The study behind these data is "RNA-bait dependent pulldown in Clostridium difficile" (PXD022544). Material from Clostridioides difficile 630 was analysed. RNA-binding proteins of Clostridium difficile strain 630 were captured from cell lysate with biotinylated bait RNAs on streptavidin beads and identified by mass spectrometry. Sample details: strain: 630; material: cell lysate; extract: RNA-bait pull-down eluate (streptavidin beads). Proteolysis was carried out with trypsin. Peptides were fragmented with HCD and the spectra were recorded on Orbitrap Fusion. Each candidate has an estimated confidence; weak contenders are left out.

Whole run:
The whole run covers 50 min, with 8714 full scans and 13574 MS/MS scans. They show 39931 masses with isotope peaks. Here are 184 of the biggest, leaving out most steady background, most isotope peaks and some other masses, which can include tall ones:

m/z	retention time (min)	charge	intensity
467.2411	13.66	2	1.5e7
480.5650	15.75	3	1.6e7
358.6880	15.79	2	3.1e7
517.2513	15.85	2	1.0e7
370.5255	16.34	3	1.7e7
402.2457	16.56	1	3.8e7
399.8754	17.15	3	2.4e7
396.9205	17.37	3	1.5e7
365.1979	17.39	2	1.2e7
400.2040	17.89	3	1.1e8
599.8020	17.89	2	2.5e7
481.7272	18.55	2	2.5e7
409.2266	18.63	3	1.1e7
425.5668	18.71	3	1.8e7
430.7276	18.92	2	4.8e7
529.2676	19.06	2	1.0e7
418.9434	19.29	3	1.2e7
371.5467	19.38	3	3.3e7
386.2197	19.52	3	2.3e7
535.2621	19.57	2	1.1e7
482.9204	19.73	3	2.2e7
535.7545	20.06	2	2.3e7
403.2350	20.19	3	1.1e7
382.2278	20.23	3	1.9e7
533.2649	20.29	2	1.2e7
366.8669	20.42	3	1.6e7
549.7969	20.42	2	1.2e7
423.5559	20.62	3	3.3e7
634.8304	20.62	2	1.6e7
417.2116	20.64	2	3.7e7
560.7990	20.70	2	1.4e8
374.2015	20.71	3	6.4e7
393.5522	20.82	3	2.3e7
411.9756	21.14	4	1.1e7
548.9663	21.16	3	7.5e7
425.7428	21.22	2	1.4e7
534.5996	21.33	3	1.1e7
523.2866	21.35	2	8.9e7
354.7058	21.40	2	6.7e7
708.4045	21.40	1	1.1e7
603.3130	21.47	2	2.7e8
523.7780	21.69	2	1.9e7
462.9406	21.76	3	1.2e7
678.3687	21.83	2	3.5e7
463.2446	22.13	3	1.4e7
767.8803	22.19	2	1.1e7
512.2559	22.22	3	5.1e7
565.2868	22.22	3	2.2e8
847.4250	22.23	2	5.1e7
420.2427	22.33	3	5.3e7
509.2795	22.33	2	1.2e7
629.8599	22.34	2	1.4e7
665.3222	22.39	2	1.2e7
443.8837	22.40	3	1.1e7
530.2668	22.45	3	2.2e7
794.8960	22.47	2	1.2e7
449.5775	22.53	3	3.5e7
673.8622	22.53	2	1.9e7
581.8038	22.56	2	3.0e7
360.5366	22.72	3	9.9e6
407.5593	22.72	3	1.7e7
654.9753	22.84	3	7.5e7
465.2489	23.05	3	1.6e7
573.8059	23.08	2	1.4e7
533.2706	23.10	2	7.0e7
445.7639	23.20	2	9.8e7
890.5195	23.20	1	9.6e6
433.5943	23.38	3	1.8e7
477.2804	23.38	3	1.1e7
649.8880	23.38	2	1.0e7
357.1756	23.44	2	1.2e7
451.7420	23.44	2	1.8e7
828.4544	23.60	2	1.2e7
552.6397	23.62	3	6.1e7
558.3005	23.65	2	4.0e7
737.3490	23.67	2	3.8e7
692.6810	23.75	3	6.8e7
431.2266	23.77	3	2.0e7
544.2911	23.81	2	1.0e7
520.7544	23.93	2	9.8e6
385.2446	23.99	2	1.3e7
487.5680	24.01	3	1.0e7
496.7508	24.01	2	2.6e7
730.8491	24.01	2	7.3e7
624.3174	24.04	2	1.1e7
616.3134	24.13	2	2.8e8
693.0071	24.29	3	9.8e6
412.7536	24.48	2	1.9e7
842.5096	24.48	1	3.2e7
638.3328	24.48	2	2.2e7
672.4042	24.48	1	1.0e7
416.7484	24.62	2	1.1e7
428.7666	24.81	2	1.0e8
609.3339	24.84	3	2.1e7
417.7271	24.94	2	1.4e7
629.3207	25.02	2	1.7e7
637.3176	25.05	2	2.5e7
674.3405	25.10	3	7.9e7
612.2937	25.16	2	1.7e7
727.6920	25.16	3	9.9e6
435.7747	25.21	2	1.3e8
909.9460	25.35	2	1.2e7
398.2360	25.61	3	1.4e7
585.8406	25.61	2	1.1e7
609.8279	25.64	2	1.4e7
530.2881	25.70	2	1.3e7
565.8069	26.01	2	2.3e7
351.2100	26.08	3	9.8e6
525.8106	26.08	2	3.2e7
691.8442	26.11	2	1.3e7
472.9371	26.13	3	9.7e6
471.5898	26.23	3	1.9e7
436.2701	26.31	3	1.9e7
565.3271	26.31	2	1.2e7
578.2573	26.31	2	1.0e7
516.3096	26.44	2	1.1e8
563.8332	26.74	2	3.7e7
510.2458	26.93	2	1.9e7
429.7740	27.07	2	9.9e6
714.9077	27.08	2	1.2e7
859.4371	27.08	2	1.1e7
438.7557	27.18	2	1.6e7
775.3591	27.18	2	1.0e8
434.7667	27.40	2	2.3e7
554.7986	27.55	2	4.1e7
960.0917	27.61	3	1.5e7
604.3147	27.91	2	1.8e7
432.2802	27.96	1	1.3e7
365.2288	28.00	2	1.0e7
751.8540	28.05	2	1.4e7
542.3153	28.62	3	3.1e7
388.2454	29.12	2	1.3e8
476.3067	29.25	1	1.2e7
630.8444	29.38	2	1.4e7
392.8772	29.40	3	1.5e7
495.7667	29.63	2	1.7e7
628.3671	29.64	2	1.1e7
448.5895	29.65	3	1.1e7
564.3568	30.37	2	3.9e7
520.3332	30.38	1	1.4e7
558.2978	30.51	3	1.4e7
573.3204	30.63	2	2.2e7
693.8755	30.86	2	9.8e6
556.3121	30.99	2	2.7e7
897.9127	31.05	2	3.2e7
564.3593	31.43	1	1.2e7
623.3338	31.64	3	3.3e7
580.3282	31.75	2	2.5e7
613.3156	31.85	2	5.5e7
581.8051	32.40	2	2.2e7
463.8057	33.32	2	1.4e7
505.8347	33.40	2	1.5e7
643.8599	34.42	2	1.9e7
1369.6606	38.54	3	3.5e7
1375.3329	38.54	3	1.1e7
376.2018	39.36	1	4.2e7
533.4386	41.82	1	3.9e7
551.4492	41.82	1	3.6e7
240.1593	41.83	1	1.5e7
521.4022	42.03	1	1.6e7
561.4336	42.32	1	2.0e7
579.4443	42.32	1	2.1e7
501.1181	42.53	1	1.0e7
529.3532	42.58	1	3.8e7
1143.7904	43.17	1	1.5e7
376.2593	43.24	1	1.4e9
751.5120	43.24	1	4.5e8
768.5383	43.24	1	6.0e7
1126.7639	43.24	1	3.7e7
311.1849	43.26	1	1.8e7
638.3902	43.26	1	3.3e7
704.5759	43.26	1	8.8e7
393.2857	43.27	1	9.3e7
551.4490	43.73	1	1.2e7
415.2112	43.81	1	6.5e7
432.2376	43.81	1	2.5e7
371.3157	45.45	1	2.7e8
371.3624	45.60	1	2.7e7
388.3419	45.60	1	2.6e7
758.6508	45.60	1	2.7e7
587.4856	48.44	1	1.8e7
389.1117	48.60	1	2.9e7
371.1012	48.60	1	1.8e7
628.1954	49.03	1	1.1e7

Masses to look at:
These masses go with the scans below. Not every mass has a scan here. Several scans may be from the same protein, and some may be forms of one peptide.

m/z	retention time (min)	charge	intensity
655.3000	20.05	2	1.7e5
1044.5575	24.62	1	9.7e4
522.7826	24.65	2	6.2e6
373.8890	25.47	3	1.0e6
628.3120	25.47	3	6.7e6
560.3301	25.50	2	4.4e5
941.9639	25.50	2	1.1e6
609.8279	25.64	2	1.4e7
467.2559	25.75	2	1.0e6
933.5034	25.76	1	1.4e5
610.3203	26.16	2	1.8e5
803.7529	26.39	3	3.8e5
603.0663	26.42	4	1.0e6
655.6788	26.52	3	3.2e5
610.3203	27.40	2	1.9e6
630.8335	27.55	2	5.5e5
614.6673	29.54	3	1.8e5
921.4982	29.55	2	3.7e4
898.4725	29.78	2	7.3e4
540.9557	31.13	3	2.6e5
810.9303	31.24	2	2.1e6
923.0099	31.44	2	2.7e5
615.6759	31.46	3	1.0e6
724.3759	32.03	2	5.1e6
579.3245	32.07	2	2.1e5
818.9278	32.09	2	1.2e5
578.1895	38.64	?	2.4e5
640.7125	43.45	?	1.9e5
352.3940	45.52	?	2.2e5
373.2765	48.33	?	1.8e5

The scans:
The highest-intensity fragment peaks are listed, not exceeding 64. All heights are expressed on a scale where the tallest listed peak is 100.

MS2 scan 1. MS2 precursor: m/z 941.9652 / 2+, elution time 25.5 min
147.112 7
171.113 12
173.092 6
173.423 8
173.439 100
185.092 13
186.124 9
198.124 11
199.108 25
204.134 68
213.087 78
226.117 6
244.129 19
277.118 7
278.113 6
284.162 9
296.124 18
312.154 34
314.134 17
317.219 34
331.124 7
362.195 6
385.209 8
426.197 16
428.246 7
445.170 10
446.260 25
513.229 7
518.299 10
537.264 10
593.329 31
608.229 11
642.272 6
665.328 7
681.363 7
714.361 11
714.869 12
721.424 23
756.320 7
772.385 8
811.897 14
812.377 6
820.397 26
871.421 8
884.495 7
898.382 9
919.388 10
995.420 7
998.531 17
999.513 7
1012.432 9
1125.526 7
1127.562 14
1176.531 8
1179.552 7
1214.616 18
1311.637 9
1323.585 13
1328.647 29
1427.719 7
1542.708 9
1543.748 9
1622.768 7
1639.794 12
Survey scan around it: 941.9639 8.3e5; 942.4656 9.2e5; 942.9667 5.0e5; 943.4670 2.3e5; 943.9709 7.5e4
Ions assigned: y(1) +K at 147.112 | y(2) +G at 204.134 | y(3) +I at 317.219 | y(4) +E at 446.260 | y(5) +F at 593.329 | y(6) +K at 721.424 | y(7) +Y at 884.495 | y(8) +N at 998.531 | y(11) +NSE at 1328.647 | y(12) +V at 1427.719 | y(12)++ at 714.361 | y(14) +PD at 1639.794 | y(14)++ at 820.397 | b(3) +AAT at 244.129 | y(2)-H2O at 186.124 | y(4)-H2O at 428.246 | y(14)-NH3 at 1622.768 | b(3)-H2O at 226.117 | b(6)-H2O at 537.264 | int(IG) at 171.113 | int(AT) at 173.092 | int(PD-CO) at 185.092 | int(TP) at 199.108 | int(PD) at 213.087 | int(FE) at 277.118 | int(NY) at 278.113 | int(TPD-H2O) at 296.124 | int(PDV) at 312.154 | int(TPD) at 314.134 | int(NSE) at 331.124 | int(PDVN) at 426.197 | int(NSEN) at 445.170 | int(PDVNS) at 513.229 | int(KFEI) at 518.299 | int(PDVNSE) at 642.272 | y(12)++ 13C at 714.869
Leading candidate: AATPDVNSENYKFEIGK
Confidence: 99%
From: Transketolase, central and C-terminal (Sedoheptulose-7-phosphate:D-glyceraldehyde-3-phosphate glycolaldehydetransferase) (tkt', Q185J5)

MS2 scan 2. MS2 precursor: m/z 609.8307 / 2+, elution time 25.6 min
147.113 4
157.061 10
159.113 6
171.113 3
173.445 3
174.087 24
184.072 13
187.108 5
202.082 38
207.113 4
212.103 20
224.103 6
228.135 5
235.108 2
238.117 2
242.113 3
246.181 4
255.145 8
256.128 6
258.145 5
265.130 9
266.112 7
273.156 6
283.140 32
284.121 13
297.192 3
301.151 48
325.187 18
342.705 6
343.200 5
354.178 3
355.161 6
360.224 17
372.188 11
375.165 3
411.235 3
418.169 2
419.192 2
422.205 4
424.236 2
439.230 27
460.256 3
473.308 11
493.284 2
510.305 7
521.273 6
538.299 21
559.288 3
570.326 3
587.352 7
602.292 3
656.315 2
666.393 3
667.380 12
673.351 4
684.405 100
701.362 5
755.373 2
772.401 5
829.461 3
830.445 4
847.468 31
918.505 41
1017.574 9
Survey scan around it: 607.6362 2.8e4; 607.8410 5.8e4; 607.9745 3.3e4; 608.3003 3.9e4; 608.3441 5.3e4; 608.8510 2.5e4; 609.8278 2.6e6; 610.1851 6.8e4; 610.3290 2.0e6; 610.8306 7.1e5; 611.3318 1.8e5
Ions assigned: y(1) +K at 147.113 | y(2) +V at 246.181 | y(3) +N at 360.224 | y(4) +L at 473.308 | y(5) +N at 587.352 | y(6) +P at 684.405 | y(6)++ at 342.705 | y(7) +Y at 847.468 | y(7)++ at 424.236 | y(8) +A at 918.505 | y(9) +V at 1017.574 | b(2) +NS at 202.082 | b(3) +V at 301.151 | b(4) +A at 372.188 | y(3)-NH3 at 343.200 | y(5)-NH3 at 570.326 | y(6)-NH3 at 667.380 | y(7)-NH3 at 830.445 | b(2)-H2O at 184.072 | b(3)-H2O at 283.140 | b(3)-NH3 at 284.121 | b(4)-H2O at 354.178 | b(4)-NH3 at 355.161 | a(2) at 174.087 | a(3) at 273.156 | int(SV-CO) at 159.113 | int(VA) at 171.113 | int(SV) at 187.108 | int(AY-CO) at 207.113 | int(PN) at 212.103 | int(NL) at 228.135 | int(AY) at 235.108 | int(SVA) at 258.145 | int(PNL) at 325.187 | int(YPN) at 375.165 | int(PNLN) at 439.230 | int(PNLNV) at 538.299
Leading candidate: NSVAYPNLNVK
Confidence: 99%
From: Transketolase, central and C-terminal (Sedoheptulose-7-phosphate:D-glyceraldehyde-3-phosphate glycolaldehydetransferase) (tkt', Q185J5)

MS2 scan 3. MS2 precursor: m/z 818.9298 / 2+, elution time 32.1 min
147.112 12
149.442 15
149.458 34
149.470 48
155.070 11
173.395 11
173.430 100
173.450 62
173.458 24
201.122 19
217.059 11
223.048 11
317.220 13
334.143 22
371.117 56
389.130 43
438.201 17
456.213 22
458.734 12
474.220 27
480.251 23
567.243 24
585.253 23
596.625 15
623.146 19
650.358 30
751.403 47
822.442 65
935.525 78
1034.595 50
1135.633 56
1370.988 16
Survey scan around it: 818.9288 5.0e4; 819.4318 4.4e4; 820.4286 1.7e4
Ions assigned: y(1) +K at 147.112 | y(3) +VA at 317.220 | y(4) +M(+31.99) at 480.251 | y(6) +GI at 650.358 | y(7) +T at 751.403 | y(8) +A at 822.442 | y(9) +I at 935.525 | y(10) +V at 1034.595 | y(11) +T at 1135.633 | b(4) at 389.130 | y(2)-NH3 at 201.122 | b(4)-H2O at 371.117 | b(6)-H2O at 585.253 | int(GIM(+31.99)) at 334.143
Leading candidate: EGSDITVIATGIM(+31.99)VAK
Confidence: 90%
From: Transketolase, central and C-terminal (Sedoheptulose-7-phosphate:D-glyceraldehyde-3-phosphate glycolaldehydetransferase) (tkt', Q185J5)

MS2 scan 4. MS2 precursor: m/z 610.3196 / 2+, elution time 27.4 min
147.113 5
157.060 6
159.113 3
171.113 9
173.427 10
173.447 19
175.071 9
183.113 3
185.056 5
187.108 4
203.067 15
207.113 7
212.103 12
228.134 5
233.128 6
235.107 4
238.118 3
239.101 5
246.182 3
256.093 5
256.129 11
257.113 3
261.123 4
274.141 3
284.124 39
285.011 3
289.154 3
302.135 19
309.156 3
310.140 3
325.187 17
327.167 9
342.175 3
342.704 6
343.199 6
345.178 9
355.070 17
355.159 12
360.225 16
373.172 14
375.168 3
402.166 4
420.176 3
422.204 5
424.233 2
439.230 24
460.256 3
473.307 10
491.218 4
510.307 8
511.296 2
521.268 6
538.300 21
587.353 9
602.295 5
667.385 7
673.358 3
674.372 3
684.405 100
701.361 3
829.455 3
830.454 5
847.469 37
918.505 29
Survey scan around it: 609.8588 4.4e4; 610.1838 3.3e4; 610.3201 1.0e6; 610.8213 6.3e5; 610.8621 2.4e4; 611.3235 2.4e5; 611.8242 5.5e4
Against scan 2, the neutral mass is about 0.98 Da heavier. Shared peaks include scan 2's y(3), y(4), y(5), y(6), y(6)++, y(7), y(7)++ and y(8). Moved by the same mass: that scan's b(2) to 203.067, b(3) to 302.135, b(4) to 373.172.
Ions assigned: y(1) +K at 147.113 | y(2) +V at 246.182 | y(3) +N at 360.225 | y(4) +L at 473.307 | y(5) +N at 587.353 | y(6) +P at 684.405 | y(6)++ at 342.704 | y(7) +Y at 847.469 | y(7)++ at 424.233 | y(8) +A at 918.505 | b(2) +N(+0.98)S at 203.067 | b(3) +V at 302.135 | b(4) +A at 373.172 | y(3)-NH3 at 343.199 | b(2)-H2O at 185.056 | b(3)-H2O at 284.124 | b(4)-H2O at 355.159 | a(2) at 175.071 | a(3) at 274.141 | a(4) at 345.178 | int(SV-CO) at 159.113 | int(VA) at 171.113 | int(SV) at 187.108 | int(AY-CO) at 207.113 | int(PN) at 212.103 | int(NL) at 228.134 | int(YP-CO) at 233.128 | int(AY) at 235.107 | int(YP) at 261.123 | int(PNL) at 325.187 | int(NLN) at 342.175 | int(YPN) at 375.168 | int(PNLN) at 439.230 | int(PNLNV) at 538.300
Leading candidate: N(+0.98)SVAYPNLNVK
Confidence: 99%
From: Transketolase, central and C-terminal (Sedoheptulose-7-phosphate:D-glyceraldehyde-3-phosphate glycolaldehydetransferase) (tkt', Q185J5)

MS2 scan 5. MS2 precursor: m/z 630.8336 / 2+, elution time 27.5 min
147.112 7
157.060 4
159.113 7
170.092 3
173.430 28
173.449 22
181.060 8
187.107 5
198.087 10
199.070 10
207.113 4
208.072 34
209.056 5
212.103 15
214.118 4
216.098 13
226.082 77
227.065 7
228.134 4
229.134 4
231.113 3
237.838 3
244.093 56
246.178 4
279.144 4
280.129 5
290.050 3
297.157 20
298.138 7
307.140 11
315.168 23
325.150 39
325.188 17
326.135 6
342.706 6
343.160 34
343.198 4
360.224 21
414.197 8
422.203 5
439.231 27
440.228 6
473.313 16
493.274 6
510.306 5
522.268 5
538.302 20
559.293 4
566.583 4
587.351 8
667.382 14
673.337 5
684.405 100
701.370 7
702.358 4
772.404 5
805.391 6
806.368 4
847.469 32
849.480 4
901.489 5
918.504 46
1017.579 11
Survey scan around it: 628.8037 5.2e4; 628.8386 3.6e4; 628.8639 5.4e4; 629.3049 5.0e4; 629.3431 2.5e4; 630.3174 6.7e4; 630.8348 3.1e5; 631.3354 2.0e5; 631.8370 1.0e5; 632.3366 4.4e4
Against scan 2, the neutral mass is about 42.01 Da heavier. Shared peaks include scan 2's y(3), y(4), y(5), y(6), y(6)++, y(7), y(8) and y(9). Shifted by that mass: scan 2's b(2) to 244.093, b(3) to 343.160, b(4) to 414.197.
Ions assigned: y(1) +K at 147.112 | y(2) +V at 246.178 | y(3) +N at 360.224 | y(4) +L at 473.313 | y(5) +N at 587.351 | y(6) +P at 684.405 | y(6)++ at 342.706 | y(7) +Y at 847.469 | y(8) +A at 918.504 | y(9) +V at 1017.579 | b(1) +(+42.01)-N at 157.060 | b(2) +S at 244.093 | b(3) +V at 343.160 | b(4) +A at 414.197 | y(3)-NH3 at 343.198 | y(6)-NH3 at 667.382 | y(8)-NH3 at 901.489 | b(2)-H2O at 226.082 | b(2)-NH3 at 227.065 | b(3)-H2O at 325.150 | b(3)-NH3 at 326.135 | a(2) at 216.098 | a(3) at 315.168 | int(SV-CO) at 159.113 | int(SV) at 187.107 | int(PN) at 212.103 | int(NV) at 214.118 | int(NL) at 228.134 | int(PNL) at 325.188 | int(PNLN) at 439.231 | int(PNLNV) at 538.302
Leading candidate: (+42.01)-NSVAYPNLNVK
Confidence: 90%
From: Transketolase, central and C-terminal (Sedoheptulose-7-phosphate:D-glyceraldehyde-3-phosphate glycolaldehydetransferase) (tkt', Q185J5)

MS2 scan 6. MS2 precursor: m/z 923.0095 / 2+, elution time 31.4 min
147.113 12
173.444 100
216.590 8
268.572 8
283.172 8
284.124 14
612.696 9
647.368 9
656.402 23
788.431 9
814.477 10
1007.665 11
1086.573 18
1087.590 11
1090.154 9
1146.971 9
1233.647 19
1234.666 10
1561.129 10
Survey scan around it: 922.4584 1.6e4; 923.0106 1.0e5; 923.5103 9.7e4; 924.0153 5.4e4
Ions assigned: y(1) +K at 147.113 | y(6) at 656.402 | y(8) +GT at 814.477 | y(11) +GQS at 1086.573 | y(12) +F at 1233.647 | y(15)++ +KDV at 788.431 | int(PAD) at 284.124
Leading candidate: IGVKDVFGQSGTPADLLK
Confidence: 90%
From: Transketolase, central and C-terminal (Sedoheptulose-7-phosphate:D-glyceraldehyde-3-phosphate glycolaldehydetransferase) (tkt', Q185J5)

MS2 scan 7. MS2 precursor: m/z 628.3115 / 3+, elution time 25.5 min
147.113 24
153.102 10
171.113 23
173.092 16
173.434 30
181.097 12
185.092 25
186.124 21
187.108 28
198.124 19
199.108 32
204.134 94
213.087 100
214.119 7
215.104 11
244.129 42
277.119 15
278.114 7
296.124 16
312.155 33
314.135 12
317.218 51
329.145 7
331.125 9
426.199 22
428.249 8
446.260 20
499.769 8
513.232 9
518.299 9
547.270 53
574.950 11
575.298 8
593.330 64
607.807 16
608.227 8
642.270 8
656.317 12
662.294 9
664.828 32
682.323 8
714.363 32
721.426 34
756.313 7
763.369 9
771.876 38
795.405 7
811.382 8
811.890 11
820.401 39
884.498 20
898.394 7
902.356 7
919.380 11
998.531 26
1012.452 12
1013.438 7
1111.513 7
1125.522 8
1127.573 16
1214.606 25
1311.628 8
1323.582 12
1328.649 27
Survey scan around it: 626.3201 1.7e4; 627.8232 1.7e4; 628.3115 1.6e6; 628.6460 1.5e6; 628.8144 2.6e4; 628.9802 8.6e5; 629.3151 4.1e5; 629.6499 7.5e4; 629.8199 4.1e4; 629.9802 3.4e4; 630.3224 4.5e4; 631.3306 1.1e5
The same neutral mass as scan 1, at another charge and at about the same time. Recurring here: that scan's y(3), y(4), y(5), y(6), y(8), y(11), y(12)++ and y(14)++.
Ions assigned: y(1) +K at 147.113 | y(2) +G at 204.134 | y(3) +I at 317.218 | y(4) +E at 446.260 | y(5) +F at 593.330 | y(6) +K at 721.426 | y(8) +NY at 998.531 | y(8)++ at 499.769 | y(9) +E at 1127.573 | y(10) +S at 1214.606 | y(10)++ at 607.807 | y(11) +N at 1328.649 | y(11)++ at 664.828 | y(12)++ +V at 714.363 | y(13)++ +D at 771.876 | y(14)++ +P at 820.401 | y(14)+++ at 547.270 | b(3) +AAT at 244.129 | y(2)-H2O at 186.124 | y(2)-NH3 at 187.108 | y(4)-H2O at 428.249 | y(11)-NH3 at 1311.628 | y(11)-NH3++ at 656.317 | y(13)-NH3++ at 763.369 | y(14)-NH3++ at 811.890 | int(IG) at 171.113 | int(AT) at 173.092 | int(TP-H2O) at 181.097 | int(PD-CO) at 185.092 | int(TP) at 199.108 | int(PD) at 213.087 | int(VN) at 214.119 | int(DV) at 215.104 | int(FE) at 277.119 | int(NY) at 278.114 | int(TPD-H2O) at 296.124 | int(PDV) at 312.155 | int(TPD) at 314.135 | int(DVN) at 329.145 | int(NSE) at 331.125 | int(PDVN) at 426.199 | int(PDVNS) at 513.232 | int(KFEI) at 518.299 | int(PDVNSE) at 642.270
Leading candidate: AATPDVNSENYKFEIGK
Confidence: 99%
From: Transketolase, central and C-terminal (Sedoheptulose-7-phosphate:D-glyceraldehyde-3-phosphate glycolaldehydetransferase) (tkt', Q185J5)

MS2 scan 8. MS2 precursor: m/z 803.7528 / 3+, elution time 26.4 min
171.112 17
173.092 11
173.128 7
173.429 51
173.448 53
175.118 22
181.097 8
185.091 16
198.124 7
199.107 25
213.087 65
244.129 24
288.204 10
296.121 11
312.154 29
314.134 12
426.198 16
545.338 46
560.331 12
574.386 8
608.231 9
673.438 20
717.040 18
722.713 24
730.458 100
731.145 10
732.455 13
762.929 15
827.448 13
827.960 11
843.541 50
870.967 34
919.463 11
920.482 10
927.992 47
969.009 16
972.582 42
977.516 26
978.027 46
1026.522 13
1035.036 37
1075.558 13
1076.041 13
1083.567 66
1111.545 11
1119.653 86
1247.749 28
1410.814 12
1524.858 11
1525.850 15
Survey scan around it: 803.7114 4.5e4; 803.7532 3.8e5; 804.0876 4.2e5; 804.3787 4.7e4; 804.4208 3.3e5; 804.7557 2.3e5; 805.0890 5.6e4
Against scan 1, the neutral mass is about 526.32 Da heavier. The peaks in common include that scan's b(3). Moved by the same mass: scan 1's y(1) to 673.438 (y(6) here), y(2) to 730.458 (y(7) here), y(3) to 843.541 (y(8) here), y(4) to 972.582 (y(9) here), y(5) to 1119.653 (y(10) here).
Ions assigned: y(1) +R at 175.118 | y(2) +L at 288.204 | y(5) +GTV at 545.338 | y(6) +K at 673.438 | y(7) +G at 730.458 | y(8) +I at 843.541 | y(9) +E at 972.582 | y(10) +F at 1119.653 | y(10)++ at 560.331 | y(11) +K at 1247.749 | y(12) +Y at 1410.814 | y(13) +N at 1524.858 | y(13)++ at 762.929 | y(14)++ +E at 827.448 | y(15)++ +S at 870.967 | y(16)++ +N at 927.992 | y(17)++ +V at 977.516 | y(18)++ +D at 1035.036 | y(19)++ +P at 1083.567 | y(19)+++ at 722.713 | b(3) +AAT at 244.129 | y(16)-NH3++ at 919.463 | y(17)-NH3++ at 969.009 | y(18)-NH3++ at 1026.522 | int(IG) at 171.112 | int(AT) at 173.092 | int(TP-H2O) at 181.097 | int(PD-CO) at 185.091 | int(TP) at 199.107 | int(PD) at 213.087 | int(PDV) at 312.154 | int(TPD) at 314.134 | int(PDVN) at 426.198 | y(13) 13C at 1525.850
Leading candidate: AATPDVNSENYKFEIGKGTVLR
Confidence: 99%
From: Transketolase, central and C-terminal (Sedoheptulose-7-phosphate:D-glyceraldehyde-3-phosphate glycolaldehydetransferase) (tkt', Q185J5)

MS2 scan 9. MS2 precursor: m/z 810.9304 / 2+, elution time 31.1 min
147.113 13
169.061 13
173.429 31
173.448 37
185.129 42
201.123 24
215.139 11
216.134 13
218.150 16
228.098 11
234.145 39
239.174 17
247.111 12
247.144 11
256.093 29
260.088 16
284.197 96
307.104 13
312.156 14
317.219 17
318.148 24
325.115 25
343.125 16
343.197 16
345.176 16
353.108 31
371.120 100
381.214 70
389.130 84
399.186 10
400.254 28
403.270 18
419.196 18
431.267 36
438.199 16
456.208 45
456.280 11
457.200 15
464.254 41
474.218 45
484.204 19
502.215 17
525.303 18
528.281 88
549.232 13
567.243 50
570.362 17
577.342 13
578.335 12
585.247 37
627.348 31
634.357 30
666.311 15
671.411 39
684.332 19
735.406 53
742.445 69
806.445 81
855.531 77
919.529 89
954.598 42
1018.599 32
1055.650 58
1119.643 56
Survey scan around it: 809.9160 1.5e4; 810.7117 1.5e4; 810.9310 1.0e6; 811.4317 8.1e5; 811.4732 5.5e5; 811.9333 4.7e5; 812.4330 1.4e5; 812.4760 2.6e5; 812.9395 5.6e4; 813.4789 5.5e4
Relative to scan 3, this peptide measures about 16.00 Da lighter. Shared peaks include scan 3's b(4), y(1) and y(3). Moved by the same mass: scan 3's y(4) to 464.254, y(6) to 634.357, y(7) to 735.406, y(8) to 806.445, y(9) to 919.529.
Ions assigned: y(1) +K at 147.113 | y(2) +A at 218.150 | y(3) +V at 317.219 | y(4) +M(+15.99) at 464.254 | y(5) +I at 577.342 | y(6) +G at 634.357 | y(7) +T at 735.406 | y(8) +A at 806.445 | y(9) +I at 919.529 | y(10) +V at 1018.599 | y(11) +T at 1119.643 | b(4) at 389.130 | b(5) +I at 502.215 | y(2)-NH3 at 201.123 | y(4)-CH4SO at 400.254 | y(6)-CH4SO at 570.362 | y(7)-CH4SO at 671.411 | y(8)-CH4SO at 742.445 | y(9)-CH4SO at 855.531 | y(10)-CH4SO at 954.598 | y(11)-CH4SO at 1055.650 | b(2)-H2O at 169.061 | b(3)-H2O at 256.093 | b(4)-H2O at 371.120 | b(5)-H2O at 484.204 | b(6)-H2O at 585.247 | a(5) at 474.218 | int(GSD) at 260.088 | int(VIA) at 284.197 | int(GIM(+15.99)) at 318.148 | int(IATG) at 343.197 | int(TGIM(+15.99)) at 419.196
Leading candidate: EGSDITVIATGIM(+15.99)VAK
Confidence: 99%
From: Transketolase, central and C-terminal (Sedoheptulose-7-phosphate:D-glyceraldehyde-3-phosphate glycolaldehydetransferase) (tkt', Q185J5)

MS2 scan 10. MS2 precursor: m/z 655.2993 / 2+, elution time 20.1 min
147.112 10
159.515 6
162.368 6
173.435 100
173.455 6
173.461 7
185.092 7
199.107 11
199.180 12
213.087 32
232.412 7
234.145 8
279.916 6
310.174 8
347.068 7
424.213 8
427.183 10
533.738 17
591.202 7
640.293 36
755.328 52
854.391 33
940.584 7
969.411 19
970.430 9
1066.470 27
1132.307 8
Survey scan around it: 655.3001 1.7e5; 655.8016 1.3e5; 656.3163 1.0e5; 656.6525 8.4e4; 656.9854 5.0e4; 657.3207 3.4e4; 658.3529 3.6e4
Relative to scan 7, this peptide measures about 573.33 Da lighter. Shared peaks include scan 7's y(1). Moved by the same mass, divided by the ion's charge: scan 7's y(11) to 755.328 (y(6) here), y(14)++ to 533.738 (y(9)++ here).
Ions assigned: y(1) +K at 147.112 | y(2) +Y at 310.174 | y(3) +N at 424.213 | y(5) +SE at 640.293 | y(6) +N(+0.98) at 755.328 | y(7) +V at 854.391 | y(8) +D at 969.411 | y(9) +P at 1066.470 | y(9)++ at 533.738 | int(PD-CO) at 185.092 | int(TP) at 199.107 | int(PD) at 213.087 | int(PDVN(+0.98)) at 427.183
Leading candidate: AATPDVN(+0.98)SENYK
Confidence: 98%
From: Transketolase, central and C-terminal (Sedoheptulose-7-phosphate:D-glyceraldehyde-3-phosphate glycolaldehydetransferase) (tkt', Q185J5)

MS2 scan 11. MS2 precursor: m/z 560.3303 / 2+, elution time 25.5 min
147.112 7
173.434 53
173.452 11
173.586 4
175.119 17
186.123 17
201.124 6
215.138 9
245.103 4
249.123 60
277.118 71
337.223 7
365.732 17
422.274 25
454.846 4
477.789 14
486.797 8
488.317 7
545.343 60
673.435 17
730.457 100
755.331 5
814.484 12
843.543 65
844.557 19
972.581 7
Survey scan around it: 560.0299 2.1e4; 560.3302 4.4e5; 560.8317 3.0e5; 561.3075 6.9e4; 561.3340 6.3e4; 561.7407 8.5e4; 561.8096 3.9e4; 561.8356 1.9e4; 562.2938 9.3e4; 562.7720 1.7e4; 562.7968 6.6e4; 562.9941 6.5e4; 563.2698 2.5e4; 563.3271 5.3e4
Against scan 8, this peptide measures about 1289.59 Da lighter. Recurring here: scan 8's y(1), y(5), y(6), y(7), y(8) and y(9).
Ions assigned: y(1) +R at 175.119 | y(4) +TVL at 488.317 | y(5) +G at 545.343 | y(6) +K at 673.435 | y(6)++ at 337.223 | y(7) +G at 730.457 | y(7)++ at 365.732 | y(8) +I at 843.543 | y(8)++ at 422.274 | y(9) +E at 972.581 | y(9)++ at 486.797 | b(2) +FE at 277.118 | y(9)-H2O++ at 477.789 | a(2) at 249.123 | int(GK) at 186.123 | int(TV) at 201.124
Leading candidate: FEIGKGTVLR
Confidence: 99%
From: Transketolase, central and C-terminal (Sedoheptulose-7-phosphate:D-glyceraldehyde-3-phosphate glycolaldehydetransferase) (tkt', Q185J5)

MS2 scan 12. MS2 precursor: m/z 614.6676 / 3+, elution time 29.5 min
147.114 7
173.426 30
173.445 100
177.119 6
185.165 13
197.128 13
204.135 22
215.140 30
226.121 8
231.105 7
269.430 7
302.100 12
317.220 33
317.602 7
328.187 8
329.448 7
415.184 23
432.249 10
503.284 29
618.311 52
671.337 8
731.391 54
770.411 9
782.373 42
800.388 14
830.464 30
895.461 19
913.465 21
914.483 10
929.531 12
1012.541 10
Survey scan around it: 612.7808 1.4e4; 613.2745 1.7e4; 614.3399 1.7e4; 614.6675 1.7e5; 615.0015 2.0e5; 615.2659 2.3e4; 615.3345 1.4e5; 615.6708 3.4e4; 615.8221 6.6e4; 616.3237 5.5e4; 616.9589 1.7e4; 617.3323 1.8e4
Ions assigned: y(1) +K at 147.114 | y(2) +G at 204.135 | y(3) +L at 317.220 | y(4) +D at 432.249 | y(5) +A at 503.284 | y(6) +D at 618.311 | y(7) +L at 731.391 | y(8) +V at 830.464 | y(9) +V at 929.531 | b(7) at 800.388 | b(8) +I at 913.465 | b(9) +V at 1012.541 | b(7)-H2O at 782.373 | b(8)-H2O at 895.461 | a(2) at 215.140 | int(DAD) at 302.100 | int(DIV) at 328.187 | int(LDAD) at 415.184
Leading candidate: ELAENKDIVVLDADLGK
Confidence: 99%
From: Transketolase, central and C-terminal (Sedoheptulose-7-phosphate:D-glyceraldehyde-3-phosphate glycolaldehydetransferase) (tkt', Q185J5)

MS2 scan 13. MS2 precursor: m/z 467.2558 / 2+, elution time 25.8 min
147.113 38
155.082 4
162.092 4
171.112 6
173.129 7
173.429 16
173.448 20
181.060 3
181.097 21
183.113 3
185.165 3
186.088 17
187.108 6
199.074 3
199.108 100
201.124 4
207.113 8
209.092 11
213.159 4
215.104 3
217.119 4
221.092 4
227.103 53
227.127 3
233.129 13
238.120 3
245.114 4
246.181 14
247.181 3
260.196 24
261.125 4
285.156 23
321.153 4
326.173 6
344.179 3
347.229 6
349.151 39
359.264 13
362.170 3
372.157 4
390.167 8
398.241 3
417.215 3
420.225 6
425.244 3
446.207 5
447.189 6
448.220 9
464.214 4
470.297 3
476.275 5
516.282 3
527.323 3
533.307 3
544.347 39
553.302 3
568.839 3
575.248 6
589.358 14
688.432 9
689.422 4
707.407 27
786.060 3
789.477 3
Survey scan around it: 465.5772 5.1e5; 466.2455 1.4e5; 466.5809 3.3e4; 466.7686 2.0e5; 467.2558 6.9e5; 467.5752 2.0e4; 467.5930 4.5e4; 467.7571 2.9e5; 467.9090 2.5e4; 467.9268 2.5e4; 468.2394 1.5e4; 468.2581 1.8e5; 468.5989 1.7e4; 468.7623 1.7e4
Ions assigned: y(1) +K at 147.113 | y(2) +L at 260.196 | y(3) +V at 359.264 | y(5) +GQ at 544.347 | y(6) +Y at 707.407 | b(2) +(+26.02)-EA at 227.103 | b(3) +Y at 390.167 | b(4) +G at 447.189 | b(5) +Q at 575.248 | y(4)-NH3 at 470.297 | y(5)-NH3 at 527.323 | b(2)-H2O at 209.092 | b(3)-H2O at 372.157 | a(2) at 199.108 | a(3) at 362.170 | int(VL-CO) at 185.165 | int(GQ) at 186.088 | int(VL) at 213.159 | int(YG) at 221.092 | int(GQV) at 285.156 | int(YGQ) at 349.151 | int(GQVL) at 398.241 | int(YGQV) at 448.220
Leading candidate: (+26.02)-EAYGQVLK
Confidence: 85%
From: Transketolase, central and C-terminal (Sedoheptulose-7-phosphate:D-glyceraldehyde-3-phosphate glycolaldehydetransferase) (tkt', Q185J5)

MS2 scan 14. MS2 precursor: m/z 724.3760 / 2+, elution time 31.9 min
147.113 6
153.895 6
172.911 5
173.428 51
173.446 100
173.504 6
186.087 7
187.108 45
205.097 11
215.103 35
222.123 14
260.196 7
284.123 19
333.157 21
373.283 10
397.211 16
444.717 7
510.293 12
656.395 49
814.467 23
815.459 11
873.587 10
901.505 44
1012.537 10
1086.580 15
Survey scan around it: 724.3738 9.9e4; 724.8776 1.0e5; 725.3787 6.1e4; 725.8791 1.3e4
Relative to scan 6, this peptide measures about 397.27 Da lighter. Recurring here: scan 6's y(1), y(6), y(8) and y(11).
Ions assigned: y(1) +K at 147.113 | y(2) +L at 260.196 | y(3) +L at 373.283 | y(6) +PAD at 656.395 | y(8) +GT at 814.467 | y(9) +S at 901.505 | y(11) +GQ at 1086.580 | b(2) +DV at 215.103 | y(10)-NH3 at 1012.537 | a(2) at 187.108 | int(GQ) at 186.087 | int(FG) at 205.097 | int(PAD) at 284.123 | int(FGQ) at 333.157 | int(PADL) at 397.211 | int(PADLL) at 510.293
Leading candidate: DVFGQSGTPADLLK
Confidence: 99%
From: Transketolase, central and C-terminal (Sedoheptulose-7-phosphate:D-glyceraldehyde-3-phosphate glycolaldehydetransferase) (tkt', Q185J5)

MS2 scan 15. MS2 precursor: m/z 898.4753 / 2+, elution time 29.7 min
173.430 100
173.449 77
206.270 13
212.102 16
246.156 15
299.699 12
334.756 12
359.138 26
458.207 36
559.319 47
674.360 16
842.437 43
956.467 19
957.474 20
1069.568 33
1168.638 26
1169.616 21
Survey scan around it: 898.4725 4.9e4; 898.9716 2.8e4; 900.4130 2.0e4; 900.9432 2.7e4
Ions assigned: y(2) +AR at 246.156 | y(5) +ALE at 559.319 | y(6) +D at 674.360 | y(8) +PA at 842.437 | y(9) +N at 956.467 | y(10) +L at 1069.568 | y(11) +V at 1168.638 | int(PNM(+15.99)) at 359.138 | int(PNM(+15.99)V) at 458.207 | y(9) 13C at 957.474
Leading candidate: GIPNM(+15.99)VVLNPADALEAR
Confidence: 90%
From: Transketolase, central and C-terminal (Sedoheptulose-7-phosphate:D-glyceraldehyde-3-phosphate glycolaldehydetransferase) (tkt', Q185J5)

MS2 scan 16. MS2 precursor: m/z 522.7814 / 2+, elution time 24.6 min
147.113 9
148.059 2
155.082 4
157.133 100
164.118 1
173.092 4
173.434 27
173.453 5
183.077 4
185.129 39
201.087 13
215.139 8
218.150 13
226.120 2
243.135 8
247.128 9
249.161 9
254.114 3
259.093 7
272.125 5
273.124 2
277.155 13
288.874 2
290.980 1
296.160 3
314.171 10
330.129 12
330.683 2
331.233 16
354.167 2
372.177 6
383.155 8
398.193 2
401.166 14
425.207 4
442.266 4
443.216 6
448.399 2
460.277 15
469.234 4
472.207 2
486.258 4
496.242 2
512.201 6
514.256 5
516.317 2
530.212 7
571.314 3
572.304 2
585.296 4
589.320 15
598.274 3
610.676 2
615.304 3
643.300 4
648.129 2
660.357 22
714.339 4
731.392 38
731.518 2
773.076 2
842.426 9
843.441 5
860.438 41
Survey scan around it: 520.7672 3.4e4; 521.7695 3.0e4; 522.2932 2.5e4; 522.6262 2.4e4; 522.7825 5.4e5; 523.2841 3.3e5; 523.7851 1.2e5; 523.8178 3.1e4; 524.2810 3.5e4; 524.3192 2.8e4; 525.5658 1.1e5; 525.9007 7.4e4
Ions assigned: y(1) +K at 147.113 | y(2) +A at 218.150 | y(3) +L at 331.233 | y(4) +E at 460.277 | y(5) +E at 589.320 | y(6) +A at 660.357 | y(6)++ at 330.683 | y(7) +A at 731.392 | y(8) +E at 860.438 | b(2) +AL at 185.129 | b(3) +E at 314.171 | b(6) +AAE at 585.296 | b(7) +E at 714.339 | y(4)-H2O at 442.266 | y(5)-H2O at 571.314 | y(8)-H2O at 842.426 | b(3)-H2O at 296.160 | a(2) at 157.133 | int(EA-CO) at 173.092 | int(EA-H2O) at 183.077 | int(EA) at 201.087 | int(LE-CO) at 215.139 | int(LE) at 243.135 | int(EAA-H2O) at 254.114 | int(EE) at 259.093 | int(EAA) at 272.125 | int(AEE) at 330.129 | int(EEL-H2O) at 354.167 | int(EEL) at 372.177 | int(EAAE) at 401.166 | int(AEEL) at 443.216
Leading candidate: ALEAAEELAK
Confidence: 99%
From: Transketolase, central and C-terminal (Sedoheptulose-7-phosphate:D-glyceraldehyde-3-phosphate glycolaldehydetransferase) (tkt', Q185J5)

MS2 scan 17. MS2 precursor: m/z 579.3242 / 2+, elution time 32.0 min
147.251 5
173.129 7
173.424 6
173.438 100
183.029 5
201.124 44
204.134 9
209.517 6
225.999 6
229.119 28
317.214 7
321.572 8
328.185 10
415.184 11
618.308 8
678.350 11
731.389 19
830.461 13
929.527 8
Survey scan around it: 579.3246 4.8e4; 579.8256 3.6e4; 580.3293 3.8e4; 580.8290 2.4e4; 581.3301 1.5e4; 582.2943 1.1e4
Compared with scan 12, this peptide measures about 684.35 Da lighter. Recurring here: scan 12's y(2), y(3), y(6), y(7), y(8) and y(9). Shifted by that mass: that scan's b(8) to 229.119 (b(2) here), b(9) to 328.185 (b(3) here).
Ions assigned: y(2) +GK at 204.134 | y(3) +L at 317.214 | y(6) +DAD at 618.308 | y(7) +L at 731.389 | y(8) +V at 830.461 | y(9) +V at 929.527 | b(2) +DI at 229.119 | b(3) +V at 328.185 | a(2) at 201.124 | int(LDAD) at 415.184
Leading candidate: DIVVLDADLGK
Confidence: 99%
From: Transketolase, central and C-terminal (Sedoheptulose-7-phosphate:D-glyceraldehyde-3-phosphate glycolaldehydetransferase) (tkt', Q185J5)

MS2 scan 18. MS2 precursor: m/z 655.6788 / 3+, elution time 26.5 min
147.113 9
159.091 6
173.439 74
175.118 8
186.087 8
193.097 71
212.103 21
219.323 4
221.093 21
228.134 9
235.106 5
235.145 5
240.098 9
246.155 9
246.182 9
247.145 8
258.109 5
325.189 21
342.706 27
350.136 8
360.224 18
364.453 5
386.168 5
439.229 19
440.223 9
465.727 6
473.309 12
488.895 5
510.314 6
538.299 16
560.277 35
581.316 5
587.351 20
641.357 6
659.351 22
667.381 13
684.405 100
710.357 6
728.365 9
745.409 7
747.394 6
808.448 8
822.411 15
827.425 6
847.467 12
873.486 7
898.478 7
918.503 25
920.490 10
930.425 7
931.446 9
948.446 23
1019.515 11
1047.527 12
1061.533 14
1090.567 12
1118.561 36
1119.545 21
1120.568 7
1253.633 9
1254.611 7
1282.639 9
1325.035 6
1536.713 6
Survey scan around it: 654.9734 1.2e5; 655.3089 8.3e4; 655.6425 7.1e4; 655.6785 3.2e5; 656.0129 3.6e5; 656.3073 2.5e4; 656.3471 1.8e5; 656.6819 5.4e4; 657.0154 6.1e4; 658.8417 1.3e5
Against scan 2, the neutral mass is about 746.37 Da heavier. Recurring here: scan 2's y(2), y(3), y(4), y(5), y(6), y(6)++, y(7) and y(8). Moved by the same mass: scan 2's b(2) to 948.446 (b(8) here), b(3) to 1047.527 (b(9) here), b(4) to 1118.561 (b(10) here).
Ions assigned: y(1) +K at 147.113 | y(2) +V at 246.182 | y(3) +N at 360.224 | y(4) +L at 473.309 | y(5) +N at 587.351 | y(6) +P at 684.405 | y(6)++ at 342.706 | y(7) +Y at 847.467 | y(8) +A at 918.503 | y(14)++ at 808.448 | b(2) +GY at 221.093 | b(3) +E at 350.136 | b(8) at 948.446 | b(9) +V at 1047.527 | b(10) +A at 1118.561 | y(6)-NH3 at 667.381 | b(8)-H2O++ at 465.727 | a(2) at 193.097 | a(10) at 1090.567 | int(PN) at 212.103 | int(NL) at 228.134 | int(AY) at 235.106 | int(EQ-H2O) at 240.098 | int(EQ) at 258.109 | int(PNL) at 325.189 | int(PNLN) at 439.229 | int(PNLNV) at 538.299
Leading candidate: GYEQIRNSVAYPNLNVK
Confidence: 99%
From: Transketolase, central and C-terminal (Sedoheptulose-7-phosphate:D-glyceraldehyde-3-phosphate glycolaldehydetransferase) (tkt', Q185J5)

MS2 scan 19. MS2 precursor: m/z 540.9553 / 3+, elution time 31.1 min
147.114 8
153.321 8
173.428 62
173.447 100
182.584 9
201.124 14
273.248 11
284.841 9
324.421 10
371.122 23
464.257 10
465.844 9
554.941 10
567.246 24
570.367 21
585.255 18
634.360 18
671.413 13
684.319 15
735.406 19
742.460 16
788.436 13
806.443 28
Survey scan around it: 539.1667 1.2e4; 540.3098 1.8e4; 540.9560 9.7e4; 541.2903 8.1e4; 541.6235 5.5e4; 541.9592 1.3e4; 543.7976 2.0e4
Same neutral mass as scan 9, in a different charge state and at about the same time. Recurring here: that scan's y(1), y(4), y(6), y(7) and y(8).
Ions assigned: y(1) +K at 147.114 | y(4) +M(+15.99)VA at 464.257 | y(6) +GI at 634.360 | y(7) +T at 735.406 | y(8) +A at 806.443 | y(2)-NH3 at 201.124 | y(7)-CH4SO at 671.413 | y(8)-H2O at 788.436 | b(4)-H2O at 371.122 | b(6)-H2O at 585.255 | b(7)-H2O at 684.319
Leading candidate: EGSDITVIATGIM(+15.99)VAK
Confidence: 90%
From: Transketolase, central and C-terminal (Sedoheptulose-7-phosphate:D-glyceraldehyde-3-phosphate glycolaldehydetransferase) (tkt', Q185J5)

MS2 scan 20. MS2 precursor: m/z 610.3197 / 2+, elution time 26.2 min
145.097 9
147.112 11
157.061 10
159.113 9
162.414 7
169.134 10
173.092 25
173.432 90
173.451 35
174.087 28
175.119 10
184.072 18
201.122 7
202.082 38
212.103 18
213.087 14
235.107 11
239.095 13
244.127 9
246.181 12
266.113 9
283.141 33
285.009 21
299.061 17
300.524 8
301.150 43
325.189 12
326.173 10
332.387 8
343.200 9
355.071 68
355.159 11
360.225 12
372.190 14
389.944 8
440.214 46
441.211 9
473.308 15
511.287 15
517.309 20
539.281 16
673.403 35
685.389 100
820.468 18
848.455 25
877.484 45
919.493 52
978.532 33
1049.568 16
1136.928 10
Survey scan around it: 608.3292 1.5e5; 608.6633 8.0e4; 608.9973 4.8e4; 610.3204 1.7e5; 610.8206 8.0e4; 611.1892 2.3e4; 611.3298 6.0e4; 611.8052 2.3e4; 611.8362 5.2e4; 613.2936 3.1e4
The same precursor as scan 4. A modification may sit on another residue here, which would move the fragments between the two sites. The peaks in common include scan 4's y(1), y(2), y(3) and y(4).
Ions assigned: y(1) +K at 147.112 | y(2) +V at 246.181 | y(3) +N at 360.225 | y(4) +L at 473.308 | y(6) +PN(+0.98) at 685.389 | y(6)++ at 343.200 | y(7) +Y at 848.455 | y(8) +A at 919.493 | b(2) +NS at 202.082 | b(3) +V at 301.150 | b(4) +A at 372.190 | b(2)-H2O at 184.072 | b(3)-H2O at 283.141 | b(4)-NH3 at 355.159 | a(2) at 174.087 | int(PN(+0.98)L) at 326.173 | int(PN(+0.98)LN) at 440.214 | int(PN(+0.98)LNV) at 539.281
Leading candidate: NSVAYPN(+0.98)LNVK
Confidence: 98%
From: Transketolase, central and C-terminal (Sedoheptulose-7-phosphate:D-glyceraldehyde-3-phosphate glycolaldehydetransferase) (tkt', Q185J5)

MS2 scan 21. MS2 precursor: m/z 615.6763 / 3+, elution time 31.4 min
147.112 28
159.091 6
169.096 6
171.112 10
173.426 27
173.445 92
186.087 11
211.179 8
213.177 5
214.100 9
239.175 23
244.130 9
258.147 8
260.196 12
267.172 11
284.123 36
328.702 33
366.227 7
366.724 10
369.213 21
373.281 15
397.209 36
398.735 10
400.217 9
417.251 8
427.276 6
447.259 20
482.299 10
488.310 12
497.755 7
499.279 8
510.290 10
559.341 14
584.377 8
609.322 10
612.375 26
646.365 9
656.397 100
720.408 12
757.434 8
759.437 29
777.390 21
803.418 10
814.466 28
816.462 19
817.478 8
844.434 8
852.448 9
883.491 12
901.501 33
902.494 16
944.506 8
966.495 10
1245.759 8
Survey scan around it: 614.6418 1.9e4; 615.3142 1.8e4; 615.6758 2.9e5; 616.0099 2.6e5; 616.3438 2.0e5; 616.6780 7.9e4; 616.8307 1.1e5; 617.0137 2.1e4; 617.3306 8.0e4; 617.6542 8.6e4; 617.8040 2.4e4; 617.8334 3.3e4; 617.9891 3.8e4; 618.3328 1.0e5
The same neutral mass as scan 6, at another charge and at about the same time. Recurring here: scan 6's y(1), y(6) and y(8).
Ions assigned: y(1) +K at 147.112 | y(2) +L at 260.196 | y(3) +L at 373.281 | y(4) +D at 488.310 | y(5) +A at 559.341 | y(6) +P at 656.397 | y(6)++ at 328.702 | y(7) +T at 757.434 | y(8) +G at 814.466 | y(9) +S at 901.501 | b(2) +IG at 171.112 | b(6) at 612.375 | b(7) +F at 759.437 | b(8) +G at 816.462 | b(9) +Q at 944.506 | y(8)-H2O++ at 398.735 | y(9)-H2O at 883.491 | b(8)-NH3++ at 400.217 | a(6) at 584.377 | int(PA) at 169.096 | int(GQ) at 186.087 | int(KD) at 244.130 | int(PAD) at 284.123 | int(PADL) at 397.209 | int(PADLL) at 510.290
Leading candidate: IGVKDVFGQSGTPADLLK
Confidence: 99%
From: Transketolase, central and C-terminal (Sedoheptulose-7-phosphate:D-glyceraldehyde-3-phosphate glycolaldehydetransferase) (tkt', Q185J5)

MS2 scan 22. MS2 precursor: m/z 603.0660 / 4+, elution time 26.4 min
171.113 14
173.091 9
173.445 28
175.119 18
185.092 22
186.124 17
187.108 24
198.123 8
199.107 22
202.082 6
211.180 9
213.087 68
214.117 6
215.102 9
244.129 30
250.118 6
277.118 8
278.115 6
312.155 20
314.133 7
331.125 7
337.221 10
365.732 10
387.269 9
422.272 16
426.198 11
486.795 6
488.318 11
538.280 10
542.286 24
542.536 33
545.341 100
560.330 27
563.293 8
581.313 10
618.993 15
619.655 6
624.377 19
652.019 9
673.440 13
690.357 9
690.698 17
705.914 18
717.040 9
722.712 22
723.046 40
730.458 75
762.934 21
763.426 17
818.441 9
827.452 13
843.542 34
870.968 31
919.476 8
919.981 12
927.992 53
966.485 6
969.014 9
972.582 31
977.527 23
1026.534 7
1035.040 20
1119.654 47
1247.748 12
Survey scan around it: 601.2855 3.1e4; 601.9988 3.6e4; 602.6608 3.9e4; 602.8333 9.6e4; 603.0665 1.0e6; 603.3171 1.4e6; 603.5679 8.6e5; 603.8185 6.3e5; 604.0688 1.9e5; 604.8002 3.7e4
Same neutral mass as scan 8, at another charge and at about the same time. Recurring here: scan 8's y(11), y(13)++, y(14)++, y(15)++, y(16)++, y(17)++, y(18)++ and y(19)+++.
Ions assigned: y(1) +R at 175.119 | y(3) +VL at 387.269 | y(4) +T at 488.318 | y(5) +G at 545.341 | y(6) +K at 673.440 | y(6)++ at 337.221 | y(7) +G at 730.458 | y(7)++ at 365.732 | y(8) +I at 843.542 | y(8)++ at 422.272 | y(9) +E at 972.582 | y(9)++ at 486.795 | y(10) +F at 1119.654 | y(10)++ at 560.330 | y(11) +K at 1247.748 | y(11)++ at 624.377 | y(12)++ +Y at 705.914 | y(13)++ +N at 762.934 | y(14)++ +E at 827.452 | y(15)++ +S at 870.968 | y(16)++ +N at 927.992 | y(16)+++ at 618.993 | y(17)++ +V at 977.527 | y(17)+++ at 652.019 | y(18)++ +D at 1035.040 | y(18)+++ at 690.357 | y(19)+++ +P at 722.712 | y(19)++++ at 542.286 | b(3) +AAT at 244.129 | y(14)-H2O++ at 818.441 | y(16)-NH3++ at 919.476 | y(17)-NH3++ at 969.014 | y(18)-NH3++ at 1026.534 | int(IG) at 171.113 | int(AT) at 173.091 | int(PD-CO) at 185.092 | int(GK) at 186.124 | int(DV-CO) at 187.108 | int(TP) at 199.107 | int(NS) at 202.082 | int(PD) at 213.087 | int(VN) at 214.117 | int(DV) at 215.102 | int(NY-CO) at 250.118 | int(FE) at 277.118 | int(NY) at 278.115 | int(PDV) at 312.155 | int(TPD) at 314.133 | int(NSE) at 331.125 | int(PDVN) at 426.198 | y(19)++++ 13C at 542.536 | y(19)+++ 13C at 723.046 | y(16)-NH3++ 13C at 919.981
Leading candidate: AATPDVNSENYKFEIGKGTVLR
Confidence: 99%
From: Transketolase, central and C-terminal (Sedoheptulose-7-phosphate:D-glyceraldehyde-3-phosphate glycolaldehydetransferase) (tkt', Q185J5)

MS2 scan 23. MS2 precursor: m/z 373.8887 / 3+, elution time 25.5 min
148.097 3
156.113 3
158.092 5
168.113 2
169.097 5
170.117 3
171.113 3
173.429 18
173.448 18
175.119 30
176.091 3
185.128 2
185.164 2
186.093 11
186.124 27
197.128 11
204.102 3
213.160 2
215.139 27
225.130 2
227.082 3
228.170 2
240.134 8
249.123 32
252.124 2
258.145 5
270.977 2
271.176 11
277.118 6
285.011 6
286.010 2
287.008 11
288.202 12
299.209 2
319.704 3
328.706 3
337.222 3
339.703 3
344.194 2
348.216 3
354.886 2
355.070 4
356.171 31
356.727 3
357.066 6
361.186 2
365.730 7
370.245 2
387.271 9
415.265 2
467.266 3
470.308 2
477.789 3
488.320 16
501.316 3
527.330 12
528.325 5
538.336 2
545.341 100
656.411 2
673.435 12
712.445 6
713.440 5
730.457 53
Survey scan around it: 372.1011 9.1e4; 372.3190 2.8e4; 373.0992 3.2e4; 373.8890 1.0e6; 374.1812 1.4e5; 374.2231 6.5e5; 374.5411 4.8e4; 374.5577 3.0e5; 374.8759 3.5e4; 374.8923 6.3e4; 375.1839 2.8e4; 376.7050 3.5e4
The same neutral mass as scan 11, at another charge and at about the same time. Recurring here: that scan's b(2), y(1), y(4), y(5), y(6), y(6)++, y(7) and y(7)++.
Ions assigned: y(1) +R at 175.119 | y(2) +L at 288.202 | y(3) +V at 387.271 | y(4) +T at 488.320 | y(5) +G at 545.341 | y(6) +K at 673.435 | y(6)++ at 337.222 | y(7) +G at 730.457 | y(7)++ at 365.730 | b(2) +FE at 277.118 | y(1)-NH3 at 158.092 | y(2)-NH3 at 271.176 | y(3)-NH3 at 370.245 | y(4)-H2O at 470.308 | y(5)-H2O at 527.330 | y(6)-NH3 at 656.411 | y(6)-NH3++ at 328.706 | y(7)-H2O at 712.445 | y(7)-H2O++ at 356.727 | y(9)-H2O++ at 477.789 | a(2) at 249.123 | int(IG) at 171.113 | int(VL-CO) at 185.164 | int(GK) at 186.124 | int(VL) at 213.160 | int(GTV-H2O) at 240.134 | int(GTV) at 258.145 | int(IGK) at 299.209 | int(GKGT) at 344.194
Leading candidate: FEIGKGTVLR
Confidence: 99%
From: Transketolase, central and C-terminal (Sedoheptulose-7-phosphate:D-glyceraldehyde-3-phosphate glycolaldehydetransferase) (tkt', Q185J5)

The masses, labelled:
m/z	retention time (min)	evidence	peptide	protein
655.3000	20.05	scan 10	AATPDVN(+0.98)SENYK	tkt'
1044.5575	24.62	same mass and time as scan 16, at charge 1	ALEAAEELAK	tkt'
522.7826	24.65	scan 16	ALEAAEELAK	tkt'
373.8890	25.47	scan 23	FEIGKGTVLR	tkt'
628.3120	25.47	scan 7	AATPDVNSENYKFEIGK	tkt'
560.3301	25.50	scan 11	FEIGKGTVLR	tkt'
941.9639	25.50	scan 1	AATPDVNSENYKFEIGK	tkt'
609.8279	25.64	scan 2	NSVAYPNLNVK	tkt'
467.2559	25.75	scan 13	(+26.02)-EAYGQVLK	tkt'
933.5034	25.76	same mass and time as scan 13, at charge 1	(+26.02)-EAYGQVLK	tkt'
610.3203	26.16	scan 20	NSVAYPN(+0.98)LNVK	tkt'
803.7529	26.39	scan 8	AATPDVNSENYKFEIGKGTVLR	tkt'
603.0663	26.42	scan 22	AATPDVNSENYKFEIGKGTVLR	tkt'
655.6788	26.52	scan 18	GYEQIRNSVAYPNLNVK	tkt'
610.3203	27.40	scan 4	N(+0.98)SVAYPNLNVK	tkt'
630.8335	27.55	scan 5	(+42.01)-NSVAYPNLNVK	tkt'
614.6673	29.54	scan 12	ELAENKDIVVLDADLGK	tkt'
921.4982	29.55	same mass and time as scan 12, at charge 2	ELAENKDIVVLDADLGK	tkt'
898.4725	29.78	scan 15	GIPNM(+15.99)VVLNPADALEAR	tkt'
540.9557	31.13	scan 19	EGSDITVIATGIM(+15.99)VAK	tkt'
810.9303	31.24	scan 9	EGSDITVIATGIM(+15.99)VAK	tkt'
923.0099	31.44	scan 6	IGVKDVFGQSGTPADLLK	tkt'
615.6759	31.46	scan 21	IGVKDVFGQSGTPADLLK	tkt'
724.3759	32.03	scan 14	DVFGQSGTPADLLK	tkt'
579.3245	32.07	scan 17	DIVVLDADLGK	tkt'
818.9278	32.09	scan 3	EGSDITVIATGIM(+31.99)VAK	tkt'
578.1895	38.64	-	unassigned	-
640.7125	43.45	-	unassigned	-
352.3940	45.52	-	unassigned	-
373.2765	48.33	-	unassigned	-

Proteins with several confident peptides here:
- Scans 1, 2, 3, 4, 5, 6, 7, 8, 9, 10, 11, 12, 13, 14, 15, 16, 17, 18, 19, 20, 21, 22 and 23: 14 peptides of Transketolase, central and C-terminal (Sedoheptulose-7-phosphate:D-glyceraldehyde-3-phosphate glycolaldehydetransferase) (tkt', Q185J5). These scans cover residues 7-31, 83-99, 127-143, 163-210 and 272-289 of its 306 residues.